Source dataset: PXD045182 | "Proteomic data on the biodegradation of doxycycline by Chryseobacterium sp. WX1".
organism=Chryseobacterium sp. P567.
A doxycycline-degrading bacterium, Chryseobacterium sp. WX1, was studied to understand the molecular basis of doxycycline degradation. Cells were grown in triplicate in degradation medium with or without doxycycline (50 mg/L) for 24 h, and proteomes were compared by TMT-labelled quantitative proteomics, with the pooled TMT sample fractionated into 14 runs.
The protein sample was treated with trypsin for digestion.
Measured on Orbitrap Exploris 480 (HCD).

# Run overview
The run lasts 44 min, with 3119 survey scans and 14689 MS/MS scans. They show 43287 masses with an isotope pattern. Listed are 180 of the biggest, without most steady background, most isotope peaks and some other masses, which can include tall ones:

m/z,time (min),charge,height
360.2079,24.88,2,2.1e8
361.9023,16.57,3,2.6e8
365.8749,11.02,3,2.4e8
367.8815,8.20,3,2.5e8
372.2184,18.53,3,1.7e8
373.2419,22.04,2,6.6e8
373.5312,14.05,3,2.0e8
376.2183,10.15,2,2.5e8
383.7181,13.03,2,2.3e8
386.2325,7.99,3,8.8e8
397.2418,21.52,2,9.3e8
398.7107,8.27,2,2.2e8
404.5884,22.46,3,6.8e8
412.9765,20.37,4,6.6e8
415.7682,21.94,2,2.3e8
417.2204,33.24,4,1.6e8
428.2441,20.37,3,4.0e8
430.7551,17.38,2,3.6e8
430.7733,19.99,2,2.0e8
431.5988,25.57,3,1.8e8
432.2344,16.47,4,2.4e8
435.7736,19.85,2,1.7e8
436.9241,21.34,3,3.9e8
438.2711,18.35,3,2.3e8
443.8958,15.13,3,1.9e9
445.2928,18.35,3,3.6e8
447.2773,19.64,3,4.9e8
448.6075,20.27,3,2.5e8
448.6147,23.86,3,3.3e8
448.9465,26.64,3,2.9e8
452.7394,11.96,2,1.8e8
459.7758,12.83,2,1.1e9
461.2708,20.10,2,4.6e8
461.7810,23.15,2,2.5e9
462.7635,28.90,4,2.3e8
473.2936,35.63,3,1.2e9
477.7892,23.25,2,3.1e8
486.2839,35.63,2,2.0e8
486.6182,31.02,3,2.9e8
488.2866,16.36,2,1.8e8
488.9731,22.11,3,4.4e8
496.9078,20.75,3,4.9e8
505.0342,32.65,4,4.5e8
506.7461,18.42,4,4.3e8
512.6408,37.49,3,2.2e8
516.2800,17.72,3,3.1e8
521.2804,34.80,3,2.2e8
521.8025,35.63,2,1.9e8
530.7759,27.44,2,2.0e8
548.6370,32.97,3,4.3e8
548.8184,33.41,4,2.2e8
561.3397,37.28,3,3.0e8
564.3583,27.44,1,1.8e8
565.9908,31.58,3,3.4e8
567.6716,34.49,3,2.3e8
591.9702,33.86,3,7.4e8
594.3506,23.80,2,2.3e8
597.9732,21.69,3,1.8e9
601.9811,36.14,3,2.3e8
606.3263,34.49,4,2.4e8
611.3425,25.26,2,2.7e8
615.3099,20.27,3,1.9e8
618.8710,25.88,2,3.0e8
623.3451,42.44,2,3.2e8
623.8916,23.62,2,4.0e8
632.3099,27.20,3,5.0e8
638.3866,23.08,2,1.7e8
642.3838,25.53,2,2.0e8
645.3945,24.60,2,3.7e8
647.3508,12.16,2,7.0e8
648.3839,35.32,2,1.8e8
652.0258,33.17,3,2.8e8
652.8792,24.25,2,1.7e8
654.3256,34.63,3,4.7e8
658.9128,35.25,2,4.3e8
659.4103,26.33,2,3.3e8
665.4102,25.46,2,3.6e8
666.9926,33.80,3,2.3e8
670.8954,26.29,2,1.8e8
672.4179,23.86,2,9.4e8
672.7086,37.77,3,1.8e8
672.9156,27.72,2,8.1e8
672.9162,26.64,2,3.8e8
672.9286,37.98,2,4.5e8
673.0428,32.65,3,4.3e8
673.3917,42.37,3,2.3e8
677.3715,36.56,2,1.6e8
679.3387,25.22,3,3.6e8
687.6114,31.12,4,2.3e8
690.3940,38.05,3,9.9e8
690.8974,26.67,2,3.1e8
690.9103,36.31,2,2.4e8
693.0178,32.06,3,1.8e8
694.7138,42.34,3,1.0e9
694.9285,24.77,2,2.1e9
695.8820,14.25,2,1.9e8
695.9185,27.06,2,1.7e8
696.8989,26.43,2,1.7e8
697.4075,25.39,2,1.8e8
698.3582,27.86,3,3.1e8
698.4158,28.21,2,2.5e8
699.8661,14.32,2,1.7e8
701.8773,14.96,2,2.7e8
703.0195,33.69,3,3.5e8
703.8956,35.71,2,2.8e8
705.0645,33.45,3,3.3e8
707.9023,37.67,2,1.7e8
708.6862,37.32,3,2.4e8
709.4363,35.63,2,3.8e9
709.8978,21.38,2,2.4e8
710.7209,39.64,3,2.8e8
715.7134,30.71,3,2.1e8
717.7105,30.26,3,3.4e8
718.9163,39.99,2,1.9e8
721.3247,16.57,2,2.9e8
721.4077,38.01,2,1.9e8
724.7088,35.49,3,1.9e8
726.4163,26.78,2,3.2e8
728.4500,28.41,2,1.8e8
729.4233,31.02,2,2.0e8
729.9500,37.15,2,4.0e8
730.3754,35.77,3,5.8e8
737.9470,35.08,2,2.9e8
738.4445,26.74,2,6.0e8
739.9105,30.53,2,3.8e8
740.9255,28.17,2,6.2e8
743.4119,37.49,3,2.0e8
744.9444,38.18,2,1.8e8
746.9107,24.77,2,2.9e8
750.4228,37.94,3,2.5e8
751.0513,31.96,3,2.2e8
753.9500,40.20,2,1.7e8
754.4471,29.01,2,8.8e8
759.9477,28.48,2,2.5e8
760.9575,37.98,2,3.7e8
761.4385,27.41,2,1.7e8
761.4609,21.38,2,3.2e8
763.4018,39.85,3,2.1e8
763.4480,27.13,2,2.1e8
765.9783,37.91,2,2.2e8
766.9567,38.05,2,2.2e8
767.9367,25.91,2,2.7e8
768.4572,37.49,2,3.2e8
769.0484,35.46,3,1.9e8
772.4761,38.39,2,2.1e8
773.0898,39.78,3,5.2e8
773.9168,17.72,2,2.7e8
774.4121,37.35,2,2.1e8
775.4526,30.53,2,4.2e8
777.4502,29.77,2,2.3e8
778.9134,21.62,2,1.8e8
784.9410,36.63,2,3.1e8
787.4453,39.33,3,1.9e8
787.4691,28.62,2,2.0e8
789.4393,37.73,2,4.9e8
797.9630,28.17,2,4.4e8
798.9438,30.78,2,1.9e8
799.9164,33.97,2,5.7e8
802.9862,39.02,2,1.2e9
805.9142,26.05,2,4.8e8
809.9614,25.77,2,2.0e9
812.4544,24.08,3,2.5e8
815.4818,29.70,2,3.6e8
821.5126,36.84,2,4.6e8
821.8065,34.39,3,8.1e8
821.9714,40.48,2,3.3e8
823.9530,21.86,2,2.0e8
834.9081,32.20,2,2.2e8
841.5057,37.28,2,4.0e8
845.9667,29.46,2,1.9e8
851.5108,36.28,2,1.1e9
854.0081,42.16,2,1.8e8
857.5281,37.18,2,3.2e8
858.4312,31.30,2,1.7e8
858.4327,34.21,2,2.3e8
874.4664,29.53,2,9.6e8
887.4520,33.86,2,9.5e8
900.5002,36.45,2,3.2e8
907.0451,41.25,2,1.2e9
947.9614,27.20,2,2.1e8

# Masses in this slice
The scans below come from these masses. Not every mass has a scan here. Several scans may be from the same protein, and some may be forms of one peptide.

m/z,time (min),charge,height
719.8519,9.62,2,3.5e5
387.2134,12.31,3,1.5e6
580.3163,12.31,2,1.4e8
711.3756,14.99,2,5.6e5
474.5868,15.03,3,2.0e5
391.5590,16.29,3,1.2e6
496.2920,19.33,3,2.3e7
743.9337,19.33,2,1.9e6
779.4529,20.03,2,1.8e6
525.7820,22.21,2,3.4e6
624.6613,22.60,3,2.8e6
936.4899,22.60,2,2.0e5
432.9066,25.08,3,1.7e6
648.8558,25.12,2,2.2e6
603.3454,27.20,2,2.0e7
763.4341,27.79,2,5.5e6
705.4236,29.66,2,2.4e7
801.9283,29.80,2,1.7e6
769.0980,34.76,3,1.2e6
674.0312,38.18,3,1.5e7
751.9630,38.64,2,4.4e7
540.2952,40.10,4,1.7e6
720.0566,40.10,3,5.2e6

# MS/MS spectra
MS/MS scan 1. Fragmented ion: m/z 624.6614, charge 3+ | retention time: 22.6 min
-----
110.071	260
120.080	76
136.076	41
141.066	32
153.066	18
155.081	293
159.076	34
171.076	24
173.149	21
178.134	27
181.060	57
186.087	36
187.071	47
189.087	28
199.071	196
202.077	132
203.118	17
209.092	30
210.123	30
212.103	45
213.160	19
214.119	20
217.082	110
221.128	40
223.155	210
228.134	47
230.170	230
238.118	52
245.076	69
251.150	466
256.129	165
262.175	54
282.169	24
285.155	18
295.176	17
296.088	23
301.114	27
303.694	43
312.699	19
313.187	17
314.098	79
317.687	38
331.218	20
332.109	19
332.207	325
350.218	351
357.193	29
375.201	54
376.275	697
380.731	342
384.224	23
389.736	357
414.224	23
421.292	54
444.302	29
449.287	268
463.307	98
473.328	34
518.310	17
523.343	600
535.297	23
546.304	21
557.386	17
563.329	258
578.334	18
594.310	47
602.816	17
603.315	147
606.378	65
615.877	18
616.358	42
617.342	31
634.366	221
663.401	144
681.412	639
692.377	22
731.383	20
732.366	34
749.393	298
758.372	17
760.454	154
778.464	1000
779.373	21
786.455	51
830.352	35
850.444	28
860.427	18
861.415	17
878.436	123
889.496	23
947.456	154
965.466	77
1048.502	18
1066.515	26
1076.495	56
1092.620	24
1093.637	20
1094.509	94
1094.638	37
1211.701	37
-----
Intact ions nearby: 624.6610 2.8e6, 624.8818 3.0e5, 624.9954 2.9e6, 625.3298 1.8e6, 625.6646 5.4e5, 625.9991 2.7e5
Fragment assignments: immonium H at 110.07, immonium F at 120.08, internal GT-H2O at 141.07, internal PG at 155.08, internal GT at 159.08, internal NA at 186.09, internal AD at 187.07, internal ES-CO at 189.09, internal ES-H2O at 199.07, internal LV at 213.16, internal VN at 214.12, internal ES at 217.08, a(2)+ at 223.16, cleaved tag at 230.17, internal PGT-H2O at 238.12, internal DE at 245.08, b(2)+ at 251.15, internal PGT at 256.13, y(2)++ at 262.18, b(5)++ at 282.17, internal VNA at 285.16, internal NAD at 301.11, y(3)-H2O++ at 303.69, y(3)++ at 312.70, internal VVN at 313.19, internal DES-H2O at 314.10, b(6)++ at 317.69, internal DES at 332.11, b(3)-H2O+ at 332.21, b(3)+ at 350.22, b(7)++ at 375.20, y(1)+ at 376.28, y(5)-H2O++ at 380.73, internal VVNA at 384.22, y(5)++ at 389.74, a(4)+ at 421.29, b(4)+ at 449.29, y(2)+ at 523.34, b(5)-NH3+ at 546.30, b(5)+ at 563.33, y(3)-H2O+ at 606.38, b(6)-H2O+ at 616.36, b(6)-NH3+ at 617.34, b(6)+ at 634.37, y(4)-H2O+ at 663.40, y(4)+ at 681.41, b(7)-H2O+ at 731.38, b(7)-NH3+ at 732.37, b(7)+ at 749.39, y(5)-H2O+ at 760.45, y(5)+ at 778.46, a(8)+ at 850.44, b(8)-H2O+ at 860.43, b(8)-NH3+ at 861.42, b(8)+ at 878.44, y(6)-H2O+ at 889.50, b(9)-H2O+ at 947.46, b(9)+ at 965.47, a(10)+ at 1066.52, b(10)-H2O+ at 1076.50, b(10)+ at 1094.51
Match: HLVVNADESEPGTFK[+229.1629], 0.99
Source protein: NADH-quinone oxidoreductase subunit F (AOB46_18555, A0A0N0IUK7, Chryseobacterium indologenes)

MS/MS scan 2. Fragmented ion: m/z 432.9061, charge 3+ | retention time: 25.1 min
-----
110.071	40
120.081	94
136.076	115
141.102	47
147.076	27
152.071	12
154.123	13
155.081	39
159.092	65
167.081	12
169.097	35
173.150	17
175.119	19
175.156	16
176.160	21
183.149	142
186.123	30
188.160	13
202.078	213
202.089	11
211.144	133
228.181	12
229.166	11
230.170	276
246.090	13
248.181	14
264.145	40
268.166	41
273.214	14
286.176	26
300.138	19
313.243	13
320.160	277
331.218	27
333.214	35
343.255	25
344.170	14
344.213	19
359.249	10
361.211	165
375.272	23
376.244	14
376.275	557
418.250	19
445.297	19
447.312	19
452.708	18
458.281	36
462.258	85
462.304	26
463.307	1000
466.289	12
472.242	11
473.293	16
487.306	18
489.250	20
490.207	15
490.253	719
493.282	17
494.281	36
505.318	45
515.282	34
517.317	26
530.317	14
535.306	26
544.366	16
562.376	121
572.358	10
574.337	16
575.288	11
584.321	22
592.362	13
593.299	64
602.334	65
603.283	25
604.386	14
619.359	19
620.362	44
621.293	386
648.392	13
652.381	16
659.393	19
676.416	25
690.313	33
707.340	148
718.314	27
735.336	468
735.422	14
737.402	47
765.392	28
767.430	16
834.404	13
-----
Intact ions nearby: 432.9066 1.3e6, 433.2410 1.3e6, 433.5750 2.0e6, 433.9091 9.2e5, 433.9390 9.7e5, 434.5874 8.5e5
Fragment assignments: cleaved tag at 230.17, internal MN at 246.09, a(1)+ at 333.21, y(1)-NH3+ at 359.25, b(1)+ at 361.21, y(1)+ at 376.28, y(2)-H2O+ at 445.30, a(2)+ at 462.26, y(2)+ at 463.31, b(2)-H2O+ at 472.24, b(2)+ at 490.25, y(3)-H2O+ at 544.37, y(3)+ at 562.38, a(3)+ at 593.30, b(3)-H2O+ at 603.28, b(3)+ at 621.29, y(4)-NH3+ at 659.39, y(4)+ at 676.42, a(4)+ at 707.34, b(4)-NH3+ at 718.31, b(4)+ at 735.34, b(5)+ at 834.40
Match: [+229.1629]-MEMNVSK[+229.1629], 0.99
Source protein: MotA/TolQ/ExbB proton channel family protein (EU348_01915, A0A411DHX4, Chryseobacterium indologenes)

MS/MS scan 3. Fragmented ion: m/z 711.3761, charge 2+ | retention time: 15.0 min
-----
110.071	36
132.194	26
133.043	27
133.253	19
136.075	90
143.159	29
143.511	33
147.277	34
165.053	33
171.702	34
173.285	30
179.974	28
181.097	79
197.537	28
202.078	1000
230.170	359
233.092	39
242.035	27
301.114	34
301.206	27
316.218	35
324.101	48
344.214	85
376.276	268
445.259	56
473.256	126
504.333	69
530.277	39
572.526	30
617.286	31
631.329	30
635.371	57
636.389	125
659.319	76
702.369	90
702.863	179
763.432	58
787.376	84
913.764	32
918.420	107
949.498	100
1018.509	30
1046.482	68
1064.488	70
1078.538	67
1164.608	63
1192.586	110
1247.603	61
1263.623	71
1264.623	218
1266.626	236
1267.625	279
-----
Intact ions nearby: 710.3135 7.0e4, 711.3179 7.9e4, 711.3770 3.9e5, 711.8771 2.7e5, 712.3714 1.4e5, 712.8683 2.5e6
Fragment assignments: cleaved tag at 230.17, a(1)+ at 316.22, b(1)+ at 344.21, y(1)+ at 376.28, a(2)+ at 445.26, b(2)+ at 473.26, y(2)+ at 504.33, b(3)+ at 530.28, a(4)+ at 631.33, y(3)+ at 635.37, b(4)+ at 659.32, precursor-H2O++ at 702.37, precursor-NH3++ at 702.86, y(4)+ at 763.43, b(5)+ at 787.38, b(6)+ at 918.42, y(6)+ at 949.50, b(7)+ at 1046.48, y(7)+ at 1078.54
Match: [+229.1629]-NEGEQMQK[+229.1629], 0.99
Source protein: Alpha-2-macroglobulin domain-containing protein (EU348_02905, A0A411DIF3, Chryseobacterium indologenes)

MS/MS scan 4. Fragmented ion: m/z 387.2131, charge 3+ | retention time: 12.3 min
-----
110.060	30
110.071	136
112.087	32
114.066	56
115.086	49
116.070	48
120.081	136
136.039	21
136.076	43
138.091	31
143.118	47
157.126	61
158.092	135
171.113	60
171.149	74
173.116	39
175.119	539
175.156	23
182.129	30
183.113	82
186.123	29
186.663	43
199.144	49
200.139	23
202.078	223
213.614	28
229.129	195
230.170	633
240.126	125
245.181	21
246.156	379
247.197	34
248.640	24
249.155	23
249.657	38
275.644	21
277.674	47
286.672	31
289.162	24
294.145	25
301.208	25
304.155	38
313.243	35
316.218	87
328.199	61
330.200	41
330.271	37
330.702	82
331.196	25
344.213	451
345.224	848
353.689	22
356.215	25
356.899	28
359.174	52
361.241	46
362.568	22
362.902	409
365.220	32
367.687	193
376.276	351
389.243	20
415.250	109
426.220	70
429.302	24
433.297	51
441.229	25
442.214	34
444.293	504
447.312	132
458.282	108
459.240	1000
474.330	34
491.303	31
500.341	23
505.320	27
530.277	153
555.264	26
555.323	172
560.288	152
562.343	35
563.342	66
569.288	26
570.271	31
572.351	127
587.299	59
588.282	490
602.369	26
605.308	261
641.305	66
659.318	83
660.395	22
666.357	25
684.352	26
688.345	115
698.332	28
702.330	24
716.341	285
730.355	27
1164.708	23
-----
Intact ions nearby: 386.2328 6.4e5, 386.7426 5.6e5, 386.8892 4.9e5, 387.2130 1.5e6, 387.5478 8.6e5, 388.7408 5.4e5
Fragment assignments: immonium R-NH3 at 112.09, internal VA-CO at 143.12, y(1)-NH3+ at 158.09, internal VA at 171.11, internal VV-CO at 171.15, y(3)++ at 173.12, y(1)+ at 175.12, internal VV at 199.14, y(2)-NH3+ at 229.13, cleaved tag at 230.17, y(2)+ at 246.16, a(1)+ at 316.22, y(3)-NH3+ at 328.20, b(1)+ at 344.21, y(3)+ at 345.22, b(2)-H2O+ at 441.23, b(2)-NH3+ at 442.21, y(4)+ at 444.29, b(2)+ at 459.24, y(5)-NH3+ at 555.32, a(3)+ at 560.29, b(3)-H2O+ at 570.27, y(5)+ at 572.35, b(3)+ at 588.28, a(4)+ at 688.35, b(4)-H2O+ at 698.33, b(4)+ at 716.34
Match: [+229.1629]-NDEQVVAR, 0.99
Source protein: MotA/TolQ/ExbB proton channel family protein (EU348_01915, A0A411DHX4, Chryseobacterium indologenes)

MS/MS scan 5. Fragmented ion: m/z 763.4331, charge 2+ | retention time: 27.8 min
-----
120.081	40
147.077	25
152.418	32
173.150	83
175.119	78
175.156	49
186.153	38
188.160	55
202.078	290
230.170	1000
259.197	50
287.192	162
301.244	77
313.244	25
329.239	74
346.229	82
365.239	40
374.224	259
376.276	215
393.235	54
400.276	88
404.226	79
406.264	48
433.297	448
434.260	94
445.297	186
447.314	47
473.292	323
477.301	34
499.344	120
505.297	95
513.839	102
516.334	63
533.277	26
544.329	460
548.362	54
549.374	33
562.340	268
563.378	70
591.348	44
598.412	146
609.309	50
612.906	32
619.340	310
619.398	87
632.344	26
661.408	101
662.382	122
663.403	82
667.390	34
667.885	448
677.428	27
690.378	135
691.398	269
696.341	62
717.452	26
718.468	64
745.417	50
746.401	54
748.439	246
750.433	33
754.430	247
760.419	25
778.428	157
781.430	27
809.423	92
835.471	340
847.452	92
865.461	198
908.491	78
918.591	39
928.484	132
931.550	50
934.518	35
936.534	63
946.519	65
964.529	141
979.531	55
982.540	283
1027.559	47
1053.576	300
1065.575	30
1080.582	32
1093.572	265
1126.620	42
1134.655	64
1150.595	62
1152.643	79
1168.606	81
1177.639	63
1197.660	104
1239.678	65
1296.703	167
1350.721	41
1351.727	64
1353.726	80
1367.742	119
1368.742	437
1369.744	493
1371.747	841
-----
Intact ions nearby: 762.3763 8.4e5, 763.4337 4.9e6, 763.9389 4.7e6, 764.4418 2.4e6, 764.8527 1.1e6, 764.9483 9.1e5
Fragment assignments: immonium F at 120.08, cleaved tag at 230.17, a(1)+ at 259.20, b(1)+ at 287.19, a(2)+ at 346.23, b(2)+ at 374.22, y(1)+ at 376.28, y(2)+ at 433.30, a(3)+ at 445.30, b(3)+ at 473.29, a(4)+ at 516.33, b(4)+ at 544.33, y(3)+ at 562.34, y(4)+ at 661.41, a(5)+ at 663.40, b(5)+ at 691.40, y(5)+ at 748.44, a(6)+ at 750.43, precursor-H2O++ at 754.43, b(6)-H2O+ at 760.42, b(6)+ at 778.43, y(6)+ at 835.47, b(7)-H2O+ at 847.45, b(7)+ at 865.46, a(8)+ at 936.53, b(8)-H2O+ at 946.52, b(8)+ at 964.53, y(7)+ at 982.54, y(8)+ at 1053.58, a(9)+ at 1065.58, b(9)+ at 1093.57, b(10)+ at 1150.60, y(9)+ at 1152.64, y(10)+ at 1239.68
Match: [+229.1629]-GSVAFSSVEGK[+229.1629], 0.99
Source protein: MotA/TolQ/ExbB proton channel family protein (EU348_01915, A0A411DHX4, Chryseobacterium indologenes)

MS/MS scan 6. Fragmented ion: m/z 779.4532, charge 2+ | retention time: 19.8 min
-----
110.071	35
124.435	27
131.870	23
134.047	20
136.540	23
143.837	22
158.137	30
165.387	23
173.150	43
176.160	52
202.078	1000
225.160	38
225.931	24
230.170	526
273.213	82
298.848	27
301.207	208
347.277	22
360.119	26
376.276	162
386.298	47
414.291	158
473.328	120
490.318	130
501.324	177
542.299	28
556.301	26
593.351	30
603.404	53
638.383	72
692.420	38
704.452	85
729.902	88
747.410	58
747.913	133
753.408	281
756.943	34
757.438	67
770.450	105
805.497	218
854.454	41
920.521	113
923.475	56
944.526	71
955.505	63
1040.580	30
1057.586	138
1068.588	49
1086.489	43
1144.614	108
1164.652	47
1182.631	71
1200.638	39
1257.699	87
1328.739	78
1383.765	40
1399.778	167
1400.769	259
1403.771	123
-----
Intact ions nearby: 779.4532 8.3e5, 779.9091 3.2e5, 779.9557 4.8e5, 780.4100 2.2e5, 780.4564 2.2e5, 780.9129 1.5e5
Fragment assignments: immonium H at 110.07, cleaved tag at 230.17, a(1)+ at 273.21, b(1)+ at 301.21, y(1)+ at 376.28, a(2)+ at 386.30, b(2)+ at 414.29, a(3)+ at 473.33, y(2)+ at 490.32, b(3)+ at 501.32, y(3)+ at 603.40, b(4)+ at 638.38, y(4)+ at 704.45, b(5)+ at 753.41, precursor-H2O++ at 770.45, y(5)+ at 805.50, b(6)+ at 854.45, y(6)+ at 920.52, b(7)+ at 955.51, y(7)+ at 1057.59, b(8)+ at 1068.59, y(8)+ at 1144.61, b(9)+ at 1182.63, y(9)+ at 1257.70
Match: [+229.1629]-ALSHDTTLNK[+229.1629], 0.99
Source protein: MotA/TolQ/ExbB proton channel family protein (EU348_01915, A0A411DHX4, Chryseobacterium indologenes)

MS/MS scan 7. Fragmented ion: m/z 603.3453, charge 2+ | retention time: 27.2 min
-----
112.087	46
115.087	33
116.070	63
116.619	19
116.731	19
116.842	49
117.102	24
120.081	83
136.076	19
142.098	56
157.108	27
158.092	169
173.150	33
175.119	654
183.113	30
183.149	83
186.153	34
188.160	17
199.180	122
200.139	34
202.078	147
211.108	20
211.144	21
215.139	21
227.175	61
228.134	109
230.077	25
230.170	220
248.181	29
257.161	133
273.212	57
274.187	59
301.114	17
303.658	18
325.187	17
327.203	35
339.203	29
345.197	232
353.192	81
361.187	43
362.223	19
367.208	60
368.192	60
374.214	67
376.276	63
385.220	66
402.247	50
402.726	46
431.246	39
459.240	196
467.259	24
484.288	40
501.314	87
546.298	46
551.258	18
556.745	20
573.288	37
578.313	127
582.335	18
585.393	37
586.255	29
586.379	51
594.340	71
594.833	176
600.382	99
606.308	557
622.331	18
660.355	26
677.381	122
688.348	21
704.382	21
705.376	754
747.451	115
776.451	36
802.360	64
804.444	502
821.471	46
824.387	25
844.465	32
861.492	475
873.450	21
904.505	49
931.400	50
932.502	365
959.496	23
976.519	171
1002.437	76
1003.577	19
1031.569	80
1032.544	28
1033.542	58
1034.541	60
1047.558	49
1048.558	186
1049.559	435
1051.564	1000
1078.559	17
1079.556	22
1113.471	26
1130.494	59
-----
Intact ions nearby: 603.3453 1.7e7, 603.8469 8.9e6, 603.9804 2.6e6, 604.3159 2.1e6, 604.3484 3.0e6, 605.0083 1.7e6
Fragment assignments: immonium R-NH3 at 112.09, immonium F at 120.08, y(1)-H2O+ at 157.11, y(1)-NH3+ at 158.09, y(1)+ at 175.12, internal VQ-CO at 200.14, internal VQ at 228.13, cleaved tag at 230.17, y(2)-NH3+ at 257.16, y(2)+ at 274.19, internal VVQ at 327.20, b(1)+ at 345.20, internal NFV at 361.19, y(3)-NH3+ at 385.22, y(3)+ at 402.25, y(7)++ at 431.25, b(2)+ at 459.24, y(4)-NH3+ at 484.29, y(4)+ at 501.31, a(3)+ at 578.31, precursor-H2O++ at 594.34, precursor-NH3++ at 594.83, y(5)+ at 600.38, b(3)+ at 606.31, a(4)+ at 677.38, b(4)-NH3+ at 688.35, b(4)+ at 705.38, y(6)+ at 747.45, a(5)+ at 776.45, b(5)+ at 804.44, y(7)-NH3+ at 844.47, y(7)+ at 861.49, a(6)+ at 904.51, b(6)+ at 932.50, a(7)+ at 1003.58, b(7)+ at 1031.57
Match: [+229.1629]-DNFVVQVR, 0.99
Source protein: MotA/TolQ/ExbB proton channel family protein (EU348_01915, A0A411DHX4, Chryseobacterium indologenes)

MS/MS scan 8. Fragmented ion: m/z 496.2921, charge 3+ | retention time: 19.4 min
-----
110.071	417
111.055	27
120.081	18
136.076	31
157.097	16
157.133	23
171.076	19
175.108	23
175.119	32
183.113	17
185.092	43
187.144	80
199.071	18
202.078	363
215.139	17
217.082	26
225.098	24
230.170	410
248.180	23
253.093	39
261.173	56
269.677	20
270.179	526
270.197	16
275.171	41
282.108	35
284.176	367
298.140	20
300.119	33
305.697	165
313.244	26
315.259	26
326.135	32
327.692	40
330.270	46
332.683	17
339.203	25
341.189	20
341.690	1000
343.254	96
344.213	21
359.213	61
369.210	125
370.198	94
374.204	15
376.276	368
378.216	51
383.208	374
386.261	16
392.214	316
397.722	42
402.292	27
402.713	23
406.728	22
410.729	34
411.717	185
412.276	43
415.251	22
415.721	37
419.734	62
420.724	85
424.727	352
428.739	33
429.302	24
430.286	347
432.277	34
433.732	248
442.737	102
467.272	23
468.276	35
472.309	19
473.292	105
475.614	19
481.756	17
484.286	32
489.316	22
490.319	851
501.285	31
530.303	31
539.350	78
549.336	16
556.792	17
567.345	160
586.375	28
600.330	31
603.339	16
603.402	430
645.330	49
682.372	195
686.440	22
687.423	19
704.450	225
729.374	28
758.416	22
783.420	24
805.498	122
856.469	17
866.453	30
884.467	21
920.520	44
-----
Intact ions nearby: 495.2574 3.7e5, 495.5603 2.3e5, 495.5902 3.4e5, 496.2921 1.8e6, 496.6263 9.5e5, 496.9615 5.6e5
Relative to scan 6, this peptide measures about 71.04 Da lighter. Shared peaks include that scan's y(1)+, y(2)+, y(3)+, y(4)+, y(5)+ and y(6)+. Shifted by that mass: scan 6's b(2)+ to 343.25 (b(1)+ here), b(3)+ to 430.29 (b(2)+ here), b(4)+ to 567.35 (b(3)+ here), b(5)+ to 682.37 (b(4)+ here), b(6)+ to 783.42 (b(5)+ here).
Fragment assignments: immonium H at 110.07, internal TL-CO at 187.14, internal DT-H2O at 199.07, internal TL at 215.14, internal DT at 217.08, internal SH at 225.10, cleaved tag at 230.17, internal HD at 253.09, b(3)-H2O++ at 275.17, b(3)++ at 284.18, a(1)+ at 315.26, b(4)-H2O++ at 332.68, b(4)++ at 341.69, b(1)+ at 343.25, y(4)-NH3++ at 344.21, y(1)+ at 376.28, b(5)-H2O++ at 383.21, b(5)++ at 392.21, a(2)+ at 402.29, b(2)-H2O+ at 412.28, b(2)+ at 430.29, b(6)-H2O++ at 433.73, b(6)++ at 442.74, y(2)-H2O+ at 472.31, y(2)-NH3+ at 473.29, y(2)+ at 490.32, a(3)+ at 539.35, b(3)-H2O+ at 549.34, b(3)+ at 567.35, y(3)-NH3+ at 586.38, y(3)+ at 603.40, b(4)+ at 682.37, y(4)-H2O+ at 686.44, y(4)-NH3+ at 687.42, y(4)+ at 704.45, b(5)+ at 783.42, y(5)+ at 805.50, a(6)+ at 856.47, b(6)-H2O+ at 866.45, b(6)+ at 884.47, y(6)+ at 920.52
Match: [+229.1629]-LSHDTTLNK[+229.1629], 0.99
Source protein: MotA/TolQ/ExbB proton channel family protein (EU348_01915, A0A411DHX4, Chryseobacterium indologenes)

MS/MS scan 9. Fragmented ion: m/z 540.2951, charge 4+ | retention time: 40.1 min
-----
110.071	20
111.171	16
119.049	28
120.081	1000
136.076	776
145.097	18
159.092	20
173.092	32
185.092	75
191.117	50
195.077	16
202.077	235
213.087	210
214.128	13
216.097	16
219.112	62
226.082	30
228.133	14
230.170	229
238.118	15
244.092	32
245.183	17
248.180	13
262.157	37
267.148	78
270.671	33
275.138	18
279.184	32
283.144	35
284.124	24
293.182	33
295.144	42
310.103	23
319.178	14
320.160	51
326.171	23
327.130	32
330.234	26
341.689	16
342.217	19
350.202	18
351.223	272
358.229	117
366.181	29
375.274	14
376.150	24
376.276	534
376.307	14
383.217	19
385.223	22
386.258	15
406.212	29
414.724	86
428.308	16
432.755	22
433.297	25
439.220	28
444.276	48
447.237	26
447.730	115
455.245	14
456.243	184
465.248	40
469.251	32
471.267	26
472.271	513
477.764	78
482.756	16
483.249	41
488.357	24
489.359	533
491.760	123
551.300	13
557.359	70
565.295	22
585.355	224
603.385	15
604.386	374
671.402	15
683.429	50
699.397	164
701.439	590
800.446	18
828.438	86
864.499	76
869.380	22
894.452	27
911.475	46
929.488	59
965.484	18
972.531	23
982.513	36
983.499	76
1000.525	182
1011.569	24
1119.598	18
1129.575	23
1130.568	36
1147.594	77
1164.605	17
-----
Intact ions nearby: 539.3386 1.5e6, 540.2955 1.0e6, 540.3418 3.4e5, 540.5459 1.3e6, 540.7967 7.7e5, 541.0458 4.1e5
Fragment assignments: immonium F at 120.08, immonium Y at 136.08, internal TA-CO at 145.10, internal TA at 173.09, internal PD-CO at 185.09, internal AF-CO at 191.12, internal PD at 213.09, internal NE-CO at 216.10, internal AF at 219.11, internal NE-H2O at 226.08, internal NL at 228.13, cleaved tag at 230.17, internal NE at 244.09, y(2)++ at 245.18, internal FF-CO at 267.15, internal FF at 295.14, internal TAF at 320.16, internal PDL at 326.17, a(1)+ at 330.23, y(4)-H2O++ at 342.22, y(4)++ at 351.22, b(1)+ at 358.23, internal AFF at 366.18, internal YPD at 376.15, y(1)+ at 376.28, y(5)++ at 432.76, a(2)+ at 444.28, b(2)-NH3+ at 455.25, b(2)+ at 472.27, y(2)+ at 489.36, a(3)+ at 557.36, b(3)+ at 585.36, y(3)+ at 604.39, a(4)+ at 671.40, y(4)-H2O+ at 683.43, b(4)+ at 699.40, y(4)+ at 701.44, a(5)+ at 800.45, b(5)+ at 828.44, y(5)+ at 864.50, b(6)-H2O+ at 911.48, b(6)+ at 929.49, a(7)+ at 972.53, b(7)-H2O+ at 982.51, b(7)-NH3+ at 983.50, b(7)+ at 1000.53, y(6)+ at 1011.57, a(8)+ at 1119.60, b(8)-H2O+ at 1129.58, b(8)-NH3+ at 1130.57, b(8)+ at 1147.59
Match: [+229.1629]-QNLNETAFFYPDLK[+229.1629], 0.99
Source protein: Alpha-2-macroglobulin domain-containing protein (EU348_02905, A0A411DIF3, Chryseobacterium indologenes)

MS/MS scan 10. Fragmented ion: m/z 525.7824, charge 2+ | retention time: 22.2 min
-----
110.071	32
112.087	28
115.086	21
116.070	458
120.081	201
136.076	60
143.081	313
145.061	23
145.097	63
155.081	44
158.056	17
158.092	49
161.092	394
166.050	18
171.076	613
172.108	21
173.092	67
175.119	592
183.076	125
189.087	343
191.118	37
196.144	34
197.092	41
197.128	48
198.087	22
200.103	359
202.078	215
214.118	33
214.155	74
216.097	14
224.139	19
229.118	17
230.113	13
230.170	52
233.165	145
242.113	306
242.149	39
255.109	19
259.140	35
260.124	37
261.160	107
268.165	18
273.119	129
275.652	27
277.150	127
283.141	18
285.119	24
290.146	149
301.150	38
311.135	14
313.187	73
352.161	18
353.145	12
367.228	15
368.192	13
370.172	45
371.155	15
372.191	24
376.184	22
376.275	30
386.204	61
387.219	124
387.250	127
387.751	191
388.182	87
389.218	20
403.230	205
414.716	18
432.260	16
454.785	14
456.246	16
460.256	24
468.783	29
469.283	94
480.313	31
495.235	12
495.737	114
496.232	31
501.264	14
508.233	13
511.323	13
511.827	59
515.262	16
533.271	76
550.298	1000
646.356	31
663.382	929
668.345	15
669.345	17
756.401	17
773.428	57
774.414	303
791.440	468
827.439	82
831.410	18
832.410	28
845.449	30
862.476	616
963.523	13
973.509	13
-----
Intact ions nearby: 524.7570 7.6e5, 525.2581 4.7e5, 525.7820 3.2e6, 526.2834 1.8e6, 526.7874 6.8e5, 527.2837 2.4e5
Fragment assignments: immonium R-NH3 at 112.09, immonium F at 120.08, internal TA-CO at 145.10, internal TA-H2O at 155.08, y(1)-NH3+ at 158.09, a(2)+ at 161.09, b(2)-H2O+ at 171.08, internal AQ-CO at 172.11, internal TA at 173.09, y(1)+ at 175.12, b(2)+ at 189.09, internal AQ at 200.10, internal QI-CO at 214.16, internal ID at 229.12, internal IF-CO at 233.17, b(3)-H2O+ at 242.11, internal QI at 242.15, b(3)+ at 260.12, internal IF at 261.16, y(2)-NH3+ at 273.12, y(4)++ at 275.65, internal TAQ-H2O at 283.14, y(2)+ at 290.15, internal TAQ at 301.15, internal AQI at 313.19, b(4)-H2O+ at 370.17, b(4)-NH3+ at 371.16, internal FID at 376.18, y(3)-NH3+ at 386.20, y(6)-H2O++ at 387.22, b(4)+ at 388.18, internal QIF at 389.22, y(3)+ at 403.23, internal AQIF at 460.26, b(5)+ at 501.26, y(4)-NH3+ at 533.27, y(4)+ at 550.30, y(5)-NH3+ at 646.36, y(5)+ at 663.38, y(6)-H2O+ at 773.43, y(6)-NH3+ at 774.41, y(6)+ at 791.44, y(7)-NH3+ at 845.45, y(7)+ at 862.48, y(8)+ at 963.52
Match: STAQIFIDR, 0.99
Source protein: Alpha-2-macroglobulin domain-containing protein (EU348_02905, A0A411DIF3, Chryseobacterium indologenes)

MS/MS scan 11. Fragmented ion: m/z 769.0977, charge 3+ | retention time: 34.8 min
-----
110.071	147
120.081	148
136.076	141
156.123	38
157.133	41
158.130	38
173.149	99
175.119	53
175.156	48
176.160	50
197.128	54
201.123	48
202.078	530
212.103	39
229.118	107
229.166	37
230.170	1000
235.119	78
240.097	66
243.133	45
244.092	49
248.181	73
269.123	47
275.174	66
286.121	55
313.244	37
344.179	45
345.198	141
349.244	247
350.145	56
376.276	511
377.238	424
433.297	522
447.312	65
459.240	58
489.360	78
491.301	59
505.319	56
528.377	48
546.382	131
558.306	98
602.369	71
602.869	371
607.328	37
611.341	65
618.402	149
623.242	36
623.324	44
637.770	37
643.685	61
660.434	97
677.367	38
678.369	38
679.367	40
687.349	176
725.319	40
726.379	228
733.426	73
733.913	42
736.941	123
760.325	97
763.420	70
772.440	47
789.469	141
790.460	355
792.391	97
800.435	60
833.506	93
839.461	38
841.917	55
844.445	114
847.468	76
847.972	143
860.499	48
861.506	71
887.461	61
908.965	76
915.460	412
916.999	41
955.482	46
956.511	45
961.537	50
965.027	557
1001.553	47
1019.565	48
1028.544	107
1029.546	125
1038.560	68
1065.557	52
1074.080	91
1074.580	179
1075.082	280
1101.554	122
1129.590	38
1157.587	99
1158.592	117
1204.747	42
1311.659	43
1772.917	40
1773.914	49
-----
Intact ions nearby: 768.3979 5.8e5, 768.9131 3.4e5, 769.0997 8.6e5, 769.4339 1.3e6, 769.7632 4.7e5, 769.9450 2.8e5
Fragment assignments: immonium H at 110.07, immonium F at 120.08, cleaved tag at 230.17, a(1)+ at 349.24, internal PHD at 350.15, y(1)+ at 376.28, b(1)+ at 377.24, y(2)+ at 489.36, y(6)++ at 602.87, y(11)+++ at 611.34, y(3)+ at 618.40, y(12)+++ at 643.69, internal PHDLFD at 725.32, b(4)+ at 726.38, y(4)+ at 733.43, y(8)++ at 733.91, precursor-NH3+++ at 763.42, y(9)++ at 790.46, b(5)+ at 839.46, b(10)++ at 844.45, y(5)+ at 847.47, y(10)++ at 847.97, b(11)++ at 908.97, b(12)-H2O++ at 956.51, y(12)++ at 965.03, b(7)+ at 1101.55
Match: [+229.1629]-FPHDLFDK[+229.1629]NDEIK[+229.1629], 0.99
Source protein: Alpha-2-macroglobulin domain-containing protein (EU348_02905, A0A411DIF3, Chryseobacterium indologenes)

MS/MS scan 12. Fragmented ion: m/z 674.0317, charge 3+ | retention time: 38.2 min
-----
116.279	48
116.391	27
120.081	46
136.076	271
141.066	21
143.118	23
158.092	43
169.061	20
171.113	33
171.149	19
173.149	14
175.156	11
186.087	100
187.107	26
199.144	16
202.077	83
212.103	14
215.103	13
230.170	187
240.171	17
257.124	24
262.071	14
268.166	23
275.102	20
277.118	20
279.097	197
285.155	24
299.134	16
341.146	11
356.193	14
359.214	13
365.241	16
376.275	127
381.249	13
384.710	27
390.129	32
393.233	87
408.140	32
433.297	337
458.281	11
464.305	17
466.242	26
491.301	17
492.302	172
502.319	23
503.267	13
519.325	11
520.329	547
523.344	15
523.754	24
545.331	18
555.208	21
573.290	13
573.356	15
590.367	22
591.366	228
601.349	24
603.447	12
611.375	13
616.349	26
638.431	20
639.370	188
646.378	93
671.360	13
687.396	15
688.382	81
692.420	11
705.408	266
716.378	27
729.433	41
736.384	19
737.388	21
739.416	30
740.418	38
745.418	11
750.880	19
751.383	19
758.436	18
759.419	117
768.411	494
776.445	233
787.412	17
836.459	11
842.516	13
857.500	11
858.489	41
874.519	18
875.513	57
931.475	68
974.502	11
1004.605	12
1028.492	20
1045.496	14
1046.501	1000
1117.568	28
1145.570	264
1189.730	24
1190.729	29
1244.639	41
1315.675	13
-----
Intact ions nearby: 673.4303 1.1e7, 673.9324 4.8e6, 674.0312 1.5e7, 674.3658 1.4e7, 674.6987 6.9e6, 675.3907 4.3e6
Fragment assignments: immonium F at 120.08, immonium Y at 136.08, internal VA-CO at 143.12, internal AN-CO at 158.09, internal VA at 171.11, internal VV-CO at 171.15, internal AN at 186.09, internal DV-CO at 187.11, internal VV at 199.14, internal DV at 215.10, cleaved tag at 230.17, internal ANA at 257.12, internal FE at 277.12, internal YD at 279.10, internal VAN at 285.16, internal VANA at 356.19, a(1)+ at 365.24, y(1)+ at 376.28, internal EYD-H2O at 390.13, b(1)+ at 393.23, internal EYD at 408.14, y(2)+ at 433.30, a(2)+ at 464.31, b(2)+ at 492.30, y(3)-H2O+ at 502.32, y(3)+ at 520.33, internal FEYD at 555.21, y(4)-H2O+ at 573.36, y(4)+ at 591.37, a(3)+ at 611.38, b(3)+ at 639.37, y(5)-H2O+ at 687.40, y(5)-NH3+ at 688.38, y(5)+ at 705.41, a(4)+ at 740.42, y(6)-H2O+ at 758.44, y(6)-NH3+ at 759.42, b(4)+ at 768.41, y(6)+ at 776.45, y(7)-H2O+ at 857.50, y(7)-NH3+ at 858.49, y(7)+ at 875.51, b(5)+ at 931.48, b(6)-H2O+ at 1028.49, b(6)+ at 1046.50, b(7)+ at 1145.57, b(8)+ at 1244.64, b(9)+ at 1315.68
Match: [+229.1629]-YVFEYDVVANASGK[+229.1629], 0.99
Source protein: Alpha-2-macroglobulin domain-containing protein (EU348_02905, A0A411DIF3, Chryseobacterium indologenes)

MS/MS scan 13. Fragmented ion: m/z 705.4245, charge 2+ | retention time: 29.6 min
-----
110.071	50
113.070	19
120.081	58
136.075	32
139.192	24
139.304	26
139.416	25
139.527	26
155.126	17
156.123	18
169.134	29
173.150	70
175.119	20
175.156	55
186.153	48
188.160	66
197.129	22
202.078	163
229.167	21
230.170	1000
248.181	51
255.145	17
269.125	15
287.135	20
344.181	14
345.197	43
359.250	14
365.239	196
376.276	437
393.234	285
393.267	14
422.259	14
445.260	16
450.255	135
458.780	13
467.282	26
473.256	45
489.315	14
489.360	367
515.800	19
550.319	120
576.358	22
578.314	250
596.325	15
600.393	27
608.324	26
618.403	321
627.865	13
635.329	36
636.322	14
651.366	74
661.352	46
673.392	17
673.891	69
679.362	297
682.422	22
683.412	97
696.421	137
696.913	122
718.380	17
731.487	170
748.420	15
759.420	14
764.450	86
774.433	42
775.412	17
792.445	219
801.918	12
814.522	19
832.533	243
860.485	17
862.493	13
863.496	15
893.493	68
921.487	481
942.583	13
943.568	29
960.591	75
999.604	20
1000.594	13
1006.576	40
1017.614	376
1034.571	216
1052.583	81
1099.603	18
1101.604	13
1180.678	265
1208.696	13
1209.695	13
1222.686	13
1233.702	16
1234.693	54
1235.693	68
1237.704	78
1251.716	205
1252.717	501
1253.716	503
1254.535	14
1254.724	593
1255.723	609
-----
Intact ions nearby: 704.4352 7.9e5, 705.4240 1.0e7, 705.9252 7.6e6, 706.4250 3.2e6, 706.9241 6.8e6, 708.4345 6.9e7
Fragment assignments: immonium Y at 136.08, cleaved tag at 230.17, internal GQT-H2O at 269.13, internal GQT at 287.14, internal TIE at 344.18, y(1)-NH3+ at 359.25, a(1)+ at 365.24, y(1)+ at 376.28, b(1)+ at 393.23, a(2)+ at 422.26, b(2)+ at 450.26, y(2)+ at 489.36, a(3)+ at 550.32, b(3)+ at 578.31, y(3)-H2O+ at 600.39, y(3)+ at 618.40, a(4)+ at 651.37, b(4)-H2O+ at 661.35, b(4)+ at 679.36, precursor-H2O++ at 696.42, precursor-NH3++ at 696.91, y(4)+ at 731.49, a(5)+ at 764.45, b(5)-H2O+ at 774.43, b(5)-NH3+ at 775.41, b(5)+ at 792.45, y(5)-H2O+ at 814.52, y(5)+ at 832.53, a(6)+ at 893.49, b(6)+ at 921.49, y(6)-H2O+ at 942.58, y(6)-NH3+ at 943.57, y(6)+ at 960.59, y(7)-H2O+ at 999.60, y(7)-NH3+ at 1000.59, a(7)+ at 1006.58, y(7)+ at 1017.61, b(7)+ at 1034.57
Match: [+229.1629]-YGQTIELK[+229.1629], 0.75; or [+229.1629]-YGQTLELK[+229.1629], 0.25
Leucine and isoleucine cannot be told apart here.
Source protein: a variant or close relative of Alpha-2-macroglobulin domain-containing protein (EU348_02905, A0A411DIF3, Chryseobacterium indologenes)

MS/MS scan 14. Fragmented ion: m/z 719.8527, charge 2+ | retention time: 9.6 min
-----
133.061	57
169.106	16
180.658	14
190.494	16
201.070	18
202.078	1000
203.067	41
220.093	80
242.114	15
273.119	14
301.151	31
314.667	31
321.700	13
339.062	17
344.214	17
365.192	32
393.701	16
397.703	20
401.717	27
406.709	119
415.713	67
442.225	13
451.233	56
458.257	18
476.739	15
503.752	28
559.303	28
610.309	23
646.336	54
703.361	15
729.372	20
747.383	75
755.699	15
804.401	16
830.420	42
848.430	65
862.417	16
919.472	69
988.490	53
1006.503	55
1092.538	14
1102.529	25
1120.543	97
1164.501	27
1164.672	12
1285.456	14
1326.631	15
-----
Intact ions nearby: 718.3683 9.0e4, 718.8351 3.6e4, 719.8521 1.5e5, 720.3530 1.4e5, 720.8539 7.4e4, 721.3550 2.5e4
Fragment assignments: y(1)+ at 133.06, y(2)-NH3+ at 203.07, y(2)+ at 220.09, internal ASN at 273.12, y(3)-H2O+ at 301.15, b(1)+ at 344.21, b(2)+ at 458.26, b(3)+ at 559.30, b(4)+ at 646.34, b(5)-H2O+ at 729.37, b(5)+ at 747.38, b(6)-H2O+ at 830.42, b(6)+ at 848.43, b(7)+ at 919.47, b(8)-H2O+ at 988.49, b(8)+ at 1006.50, b(9)-H2O+ at 1102.53, b(9)+ at 1120.54
Match: [+229.1629]-NNTSTTASNVSN, 0.99
Source protein: Alpha-2-macroglobulin domain-containing protein (EU348_02905, A0A411DIF3, Chryseobacterium indologenes)

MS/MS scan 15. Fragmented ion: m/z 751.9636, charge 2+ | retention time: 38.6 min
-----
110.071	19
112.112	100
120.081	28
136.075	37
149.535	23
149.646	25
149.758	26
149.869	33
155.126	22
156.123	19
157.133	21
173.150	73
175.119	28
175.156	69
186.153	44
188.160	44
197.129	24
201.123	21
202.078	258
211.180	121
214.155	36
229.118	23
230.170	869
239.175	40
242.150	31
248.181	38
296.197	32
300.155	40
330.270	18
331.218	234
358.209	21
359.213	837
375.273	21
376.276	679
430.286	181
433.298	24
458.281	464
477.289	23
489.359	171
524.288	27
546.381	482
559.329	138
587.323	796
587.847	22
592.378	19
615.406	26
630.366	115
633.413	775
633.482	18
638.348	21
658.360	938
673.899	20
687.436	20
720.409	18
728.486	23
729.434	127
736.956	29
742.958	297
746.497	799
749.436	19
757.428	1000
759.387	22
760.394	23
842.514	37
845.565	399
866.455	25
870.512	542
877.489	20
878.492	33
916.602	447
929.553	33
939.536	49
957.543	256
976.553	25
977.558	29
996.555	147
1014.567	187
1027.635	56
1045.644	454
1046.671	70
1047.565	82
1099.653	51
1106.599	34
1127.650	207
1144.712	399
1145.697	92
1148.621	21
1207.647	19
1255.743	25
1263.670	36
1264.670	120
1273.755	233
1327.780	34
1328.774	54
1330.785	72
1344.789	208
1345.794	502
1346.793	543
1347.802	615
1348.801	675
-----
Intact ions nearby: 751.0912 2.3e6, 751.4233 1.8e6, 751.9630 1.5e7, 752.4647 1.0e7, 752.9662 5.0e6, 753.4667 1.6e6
Fragment assignments: internal LS at 201.12, internal VE at 229.12, cleaved tag at 230.17, internal VEA at 300.16, a(1)+ at 331.22, b(1)+ at 359.21, y(1)+ at 376.28, a(2)+ at 430.29, b(2)+ at 458.28, y(2)+ at 489.36, y(3)+ at 546.38, a(3)+ at 559.33, b(3)+ at 587.32, y(4)-H2O+ at 615.41, a(4)+ at 630.37, y(4)+ at 633.41, b(4)+ at 658.36, y(5)-H2O+ at 728.49, a(5)+ at 729.43, precursor-H2O++ at 742.96, y(5)+ at 746.50, b(5)+ at 757.43, a(6)+ at 842.51, y(6)+ at 845.57, b(6)+ at 870.51, y(7)+ at 916.60, a(7)+ at 929.55, b(7)-H2O+ at 939.54, b(7)+ at 957.54, b(8)-H2O+ at 996.56, b(8)+ at 1014.57, y(8)-H2O+ at 1027.64, y(8)+ at 1045.64, a(9)+ at 1099.65, b(9)+ at 1127.65, y(9)+ at 1144.71
Match: [+229.1629]-EVEAVLSGLK[+229.1629], 0.99
Source protein: Alpha-2-macroglobulin domain-containing protein (EU348_02905, A0A411DIF3, Chryseobacterium indologenes)

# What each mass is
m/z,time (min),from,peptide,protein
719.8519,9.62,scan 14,[+229.1629]-NNTSTTASNVSN,Alpha-2-macroglobulin domain-containing protein (A0A411DIF3)
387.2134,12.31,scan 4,[+229.1629]-NDEQVVAR,MotA/TolQ/ExbB proton channel family protein (A0A411DHX4)
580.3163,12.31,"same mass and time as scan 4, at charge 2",[+229.1629]-NDEQVVAR,MotA/TolQ/ExbB proton channel family protein (A0A411DHX4)
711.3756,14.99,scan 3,[+229.1629]-NEGEQMQK[+229.1629],Alpha-2-macroglobulin domain-containing protein (A0A411DIF3)
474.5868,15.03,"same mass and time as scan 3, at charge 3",[+229.1629]-NEGEQMQK[+229.1629],Alpha-2-macroglobulin domain-containing protein (A0A411DIF3)
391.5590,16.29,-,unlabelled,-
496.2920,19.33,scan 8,[+229.1629]-LSHDTTLNK[+229.1629],MotA/TolQ/ExbB proton channel family protein (A0A411DHX4)
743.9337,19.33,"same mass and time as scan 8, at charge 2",[+229.1629]-LSHDTTLNK[+229.1629],MotA/TolQ/ExbB proton channel family protein (A0A411DHX4)
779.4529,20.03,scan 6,[+229.1629]-ALSHDTTLNK[+229.1629],MotA/TolQ/ExbB proton channel family protein (A0A411DHX4)
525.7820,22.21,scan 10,STAQIFIDR,Alpha-2-macroglobulin domain-containing protein (A0A411DIF3)
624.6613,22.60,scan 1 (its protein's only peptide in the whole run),HLVVNADESEPGTFK[+229.1629],NADH-quinone oxidoreductase subunit F (A0A0N0IUK7) (rests on one peptide)
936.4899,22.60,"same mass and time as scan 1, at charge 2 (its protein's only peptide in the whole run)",HLVVNADESEPGTFK[+229.1629],NADH-quinone oxidoreductase subunit F (A0A0N0IUK7) (rests on one peptide)
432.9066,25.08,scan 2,[+229.1629]-MEMNVSK[+229.1629],MotA/TolQ/ExbB proton channel family protein (A0A411DHX4)
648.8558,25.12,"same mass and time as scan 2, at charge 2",[+229.1629]-MEMNVSK[+229.1629],MotA/TolQ/ExbB proton channel family protein (A0A411DHX4)
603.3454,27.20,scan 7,[+229.1629]-DNFVVQVR,MotA/TolQ/ExbB proton channel family protein (A0A411DHX4)
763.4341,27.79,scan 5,[+229.1629]-GSVAFSSVEGK[+229.1629],MotA/TolQ/ExbB proton channel family protein (A0A411DHX4)
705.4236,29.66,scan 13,[+229.1629]-YGQTIELK[+229.1629] (I or L uncertain),a variant or close relative of Alpha-2-macroglobulin domain-containing protein (A0A411DIF3)
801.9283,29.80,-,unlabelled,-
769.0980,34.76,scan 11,[+229.1629]-FPHDLFDK[+229.1629]NDEIK[+229.1629],Alpha-2-macroglobulin domain-containing protein (A0A411DIF3)
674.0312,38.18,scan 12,[+229.1629]-YVFEYDVVANASGK[+229.1629],Alpha-2-macroglobulin domain-containing protein (A0A411DIF3)
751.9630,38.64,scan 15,[+229.1629]-EVEAVLSGLK[+229.1629],Alpha-2-macroglobulin domain-containing protein (A0A411DIF3)
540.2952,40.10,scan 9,[+229.1629]-QNLNETAFFYPDLK[+229.1629],Alpha-2-macroglobulin domain-containing protein (A0A411DIF3)
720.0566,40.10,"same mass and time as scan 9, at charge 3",[+229.1629]-QNLNETAFFYPDLK[+229.1629],Alpha-2-macroglobulin domain-containing protein (A0A411DIF3)

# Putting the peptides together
- Scans 2, 4, 5, 6, 7 and 8: 6 peptides of MotA/TolQ/ExbB proton channel family protein (EU348_01915, A0A411DHX4, Chryseobacterium indologenes). These scans cover residues 1-15, 56-66, 115-122 and 157-166 of its 287 residues.
- Scans 3, 9, 10, 11, 12, 13, 14 and 15: 8 peptides of Alpha-2-macroglobulin domain-containing protein (EU348_02905, A0A411DIF3, Chryseobacterium indologenes) or of its close relatives.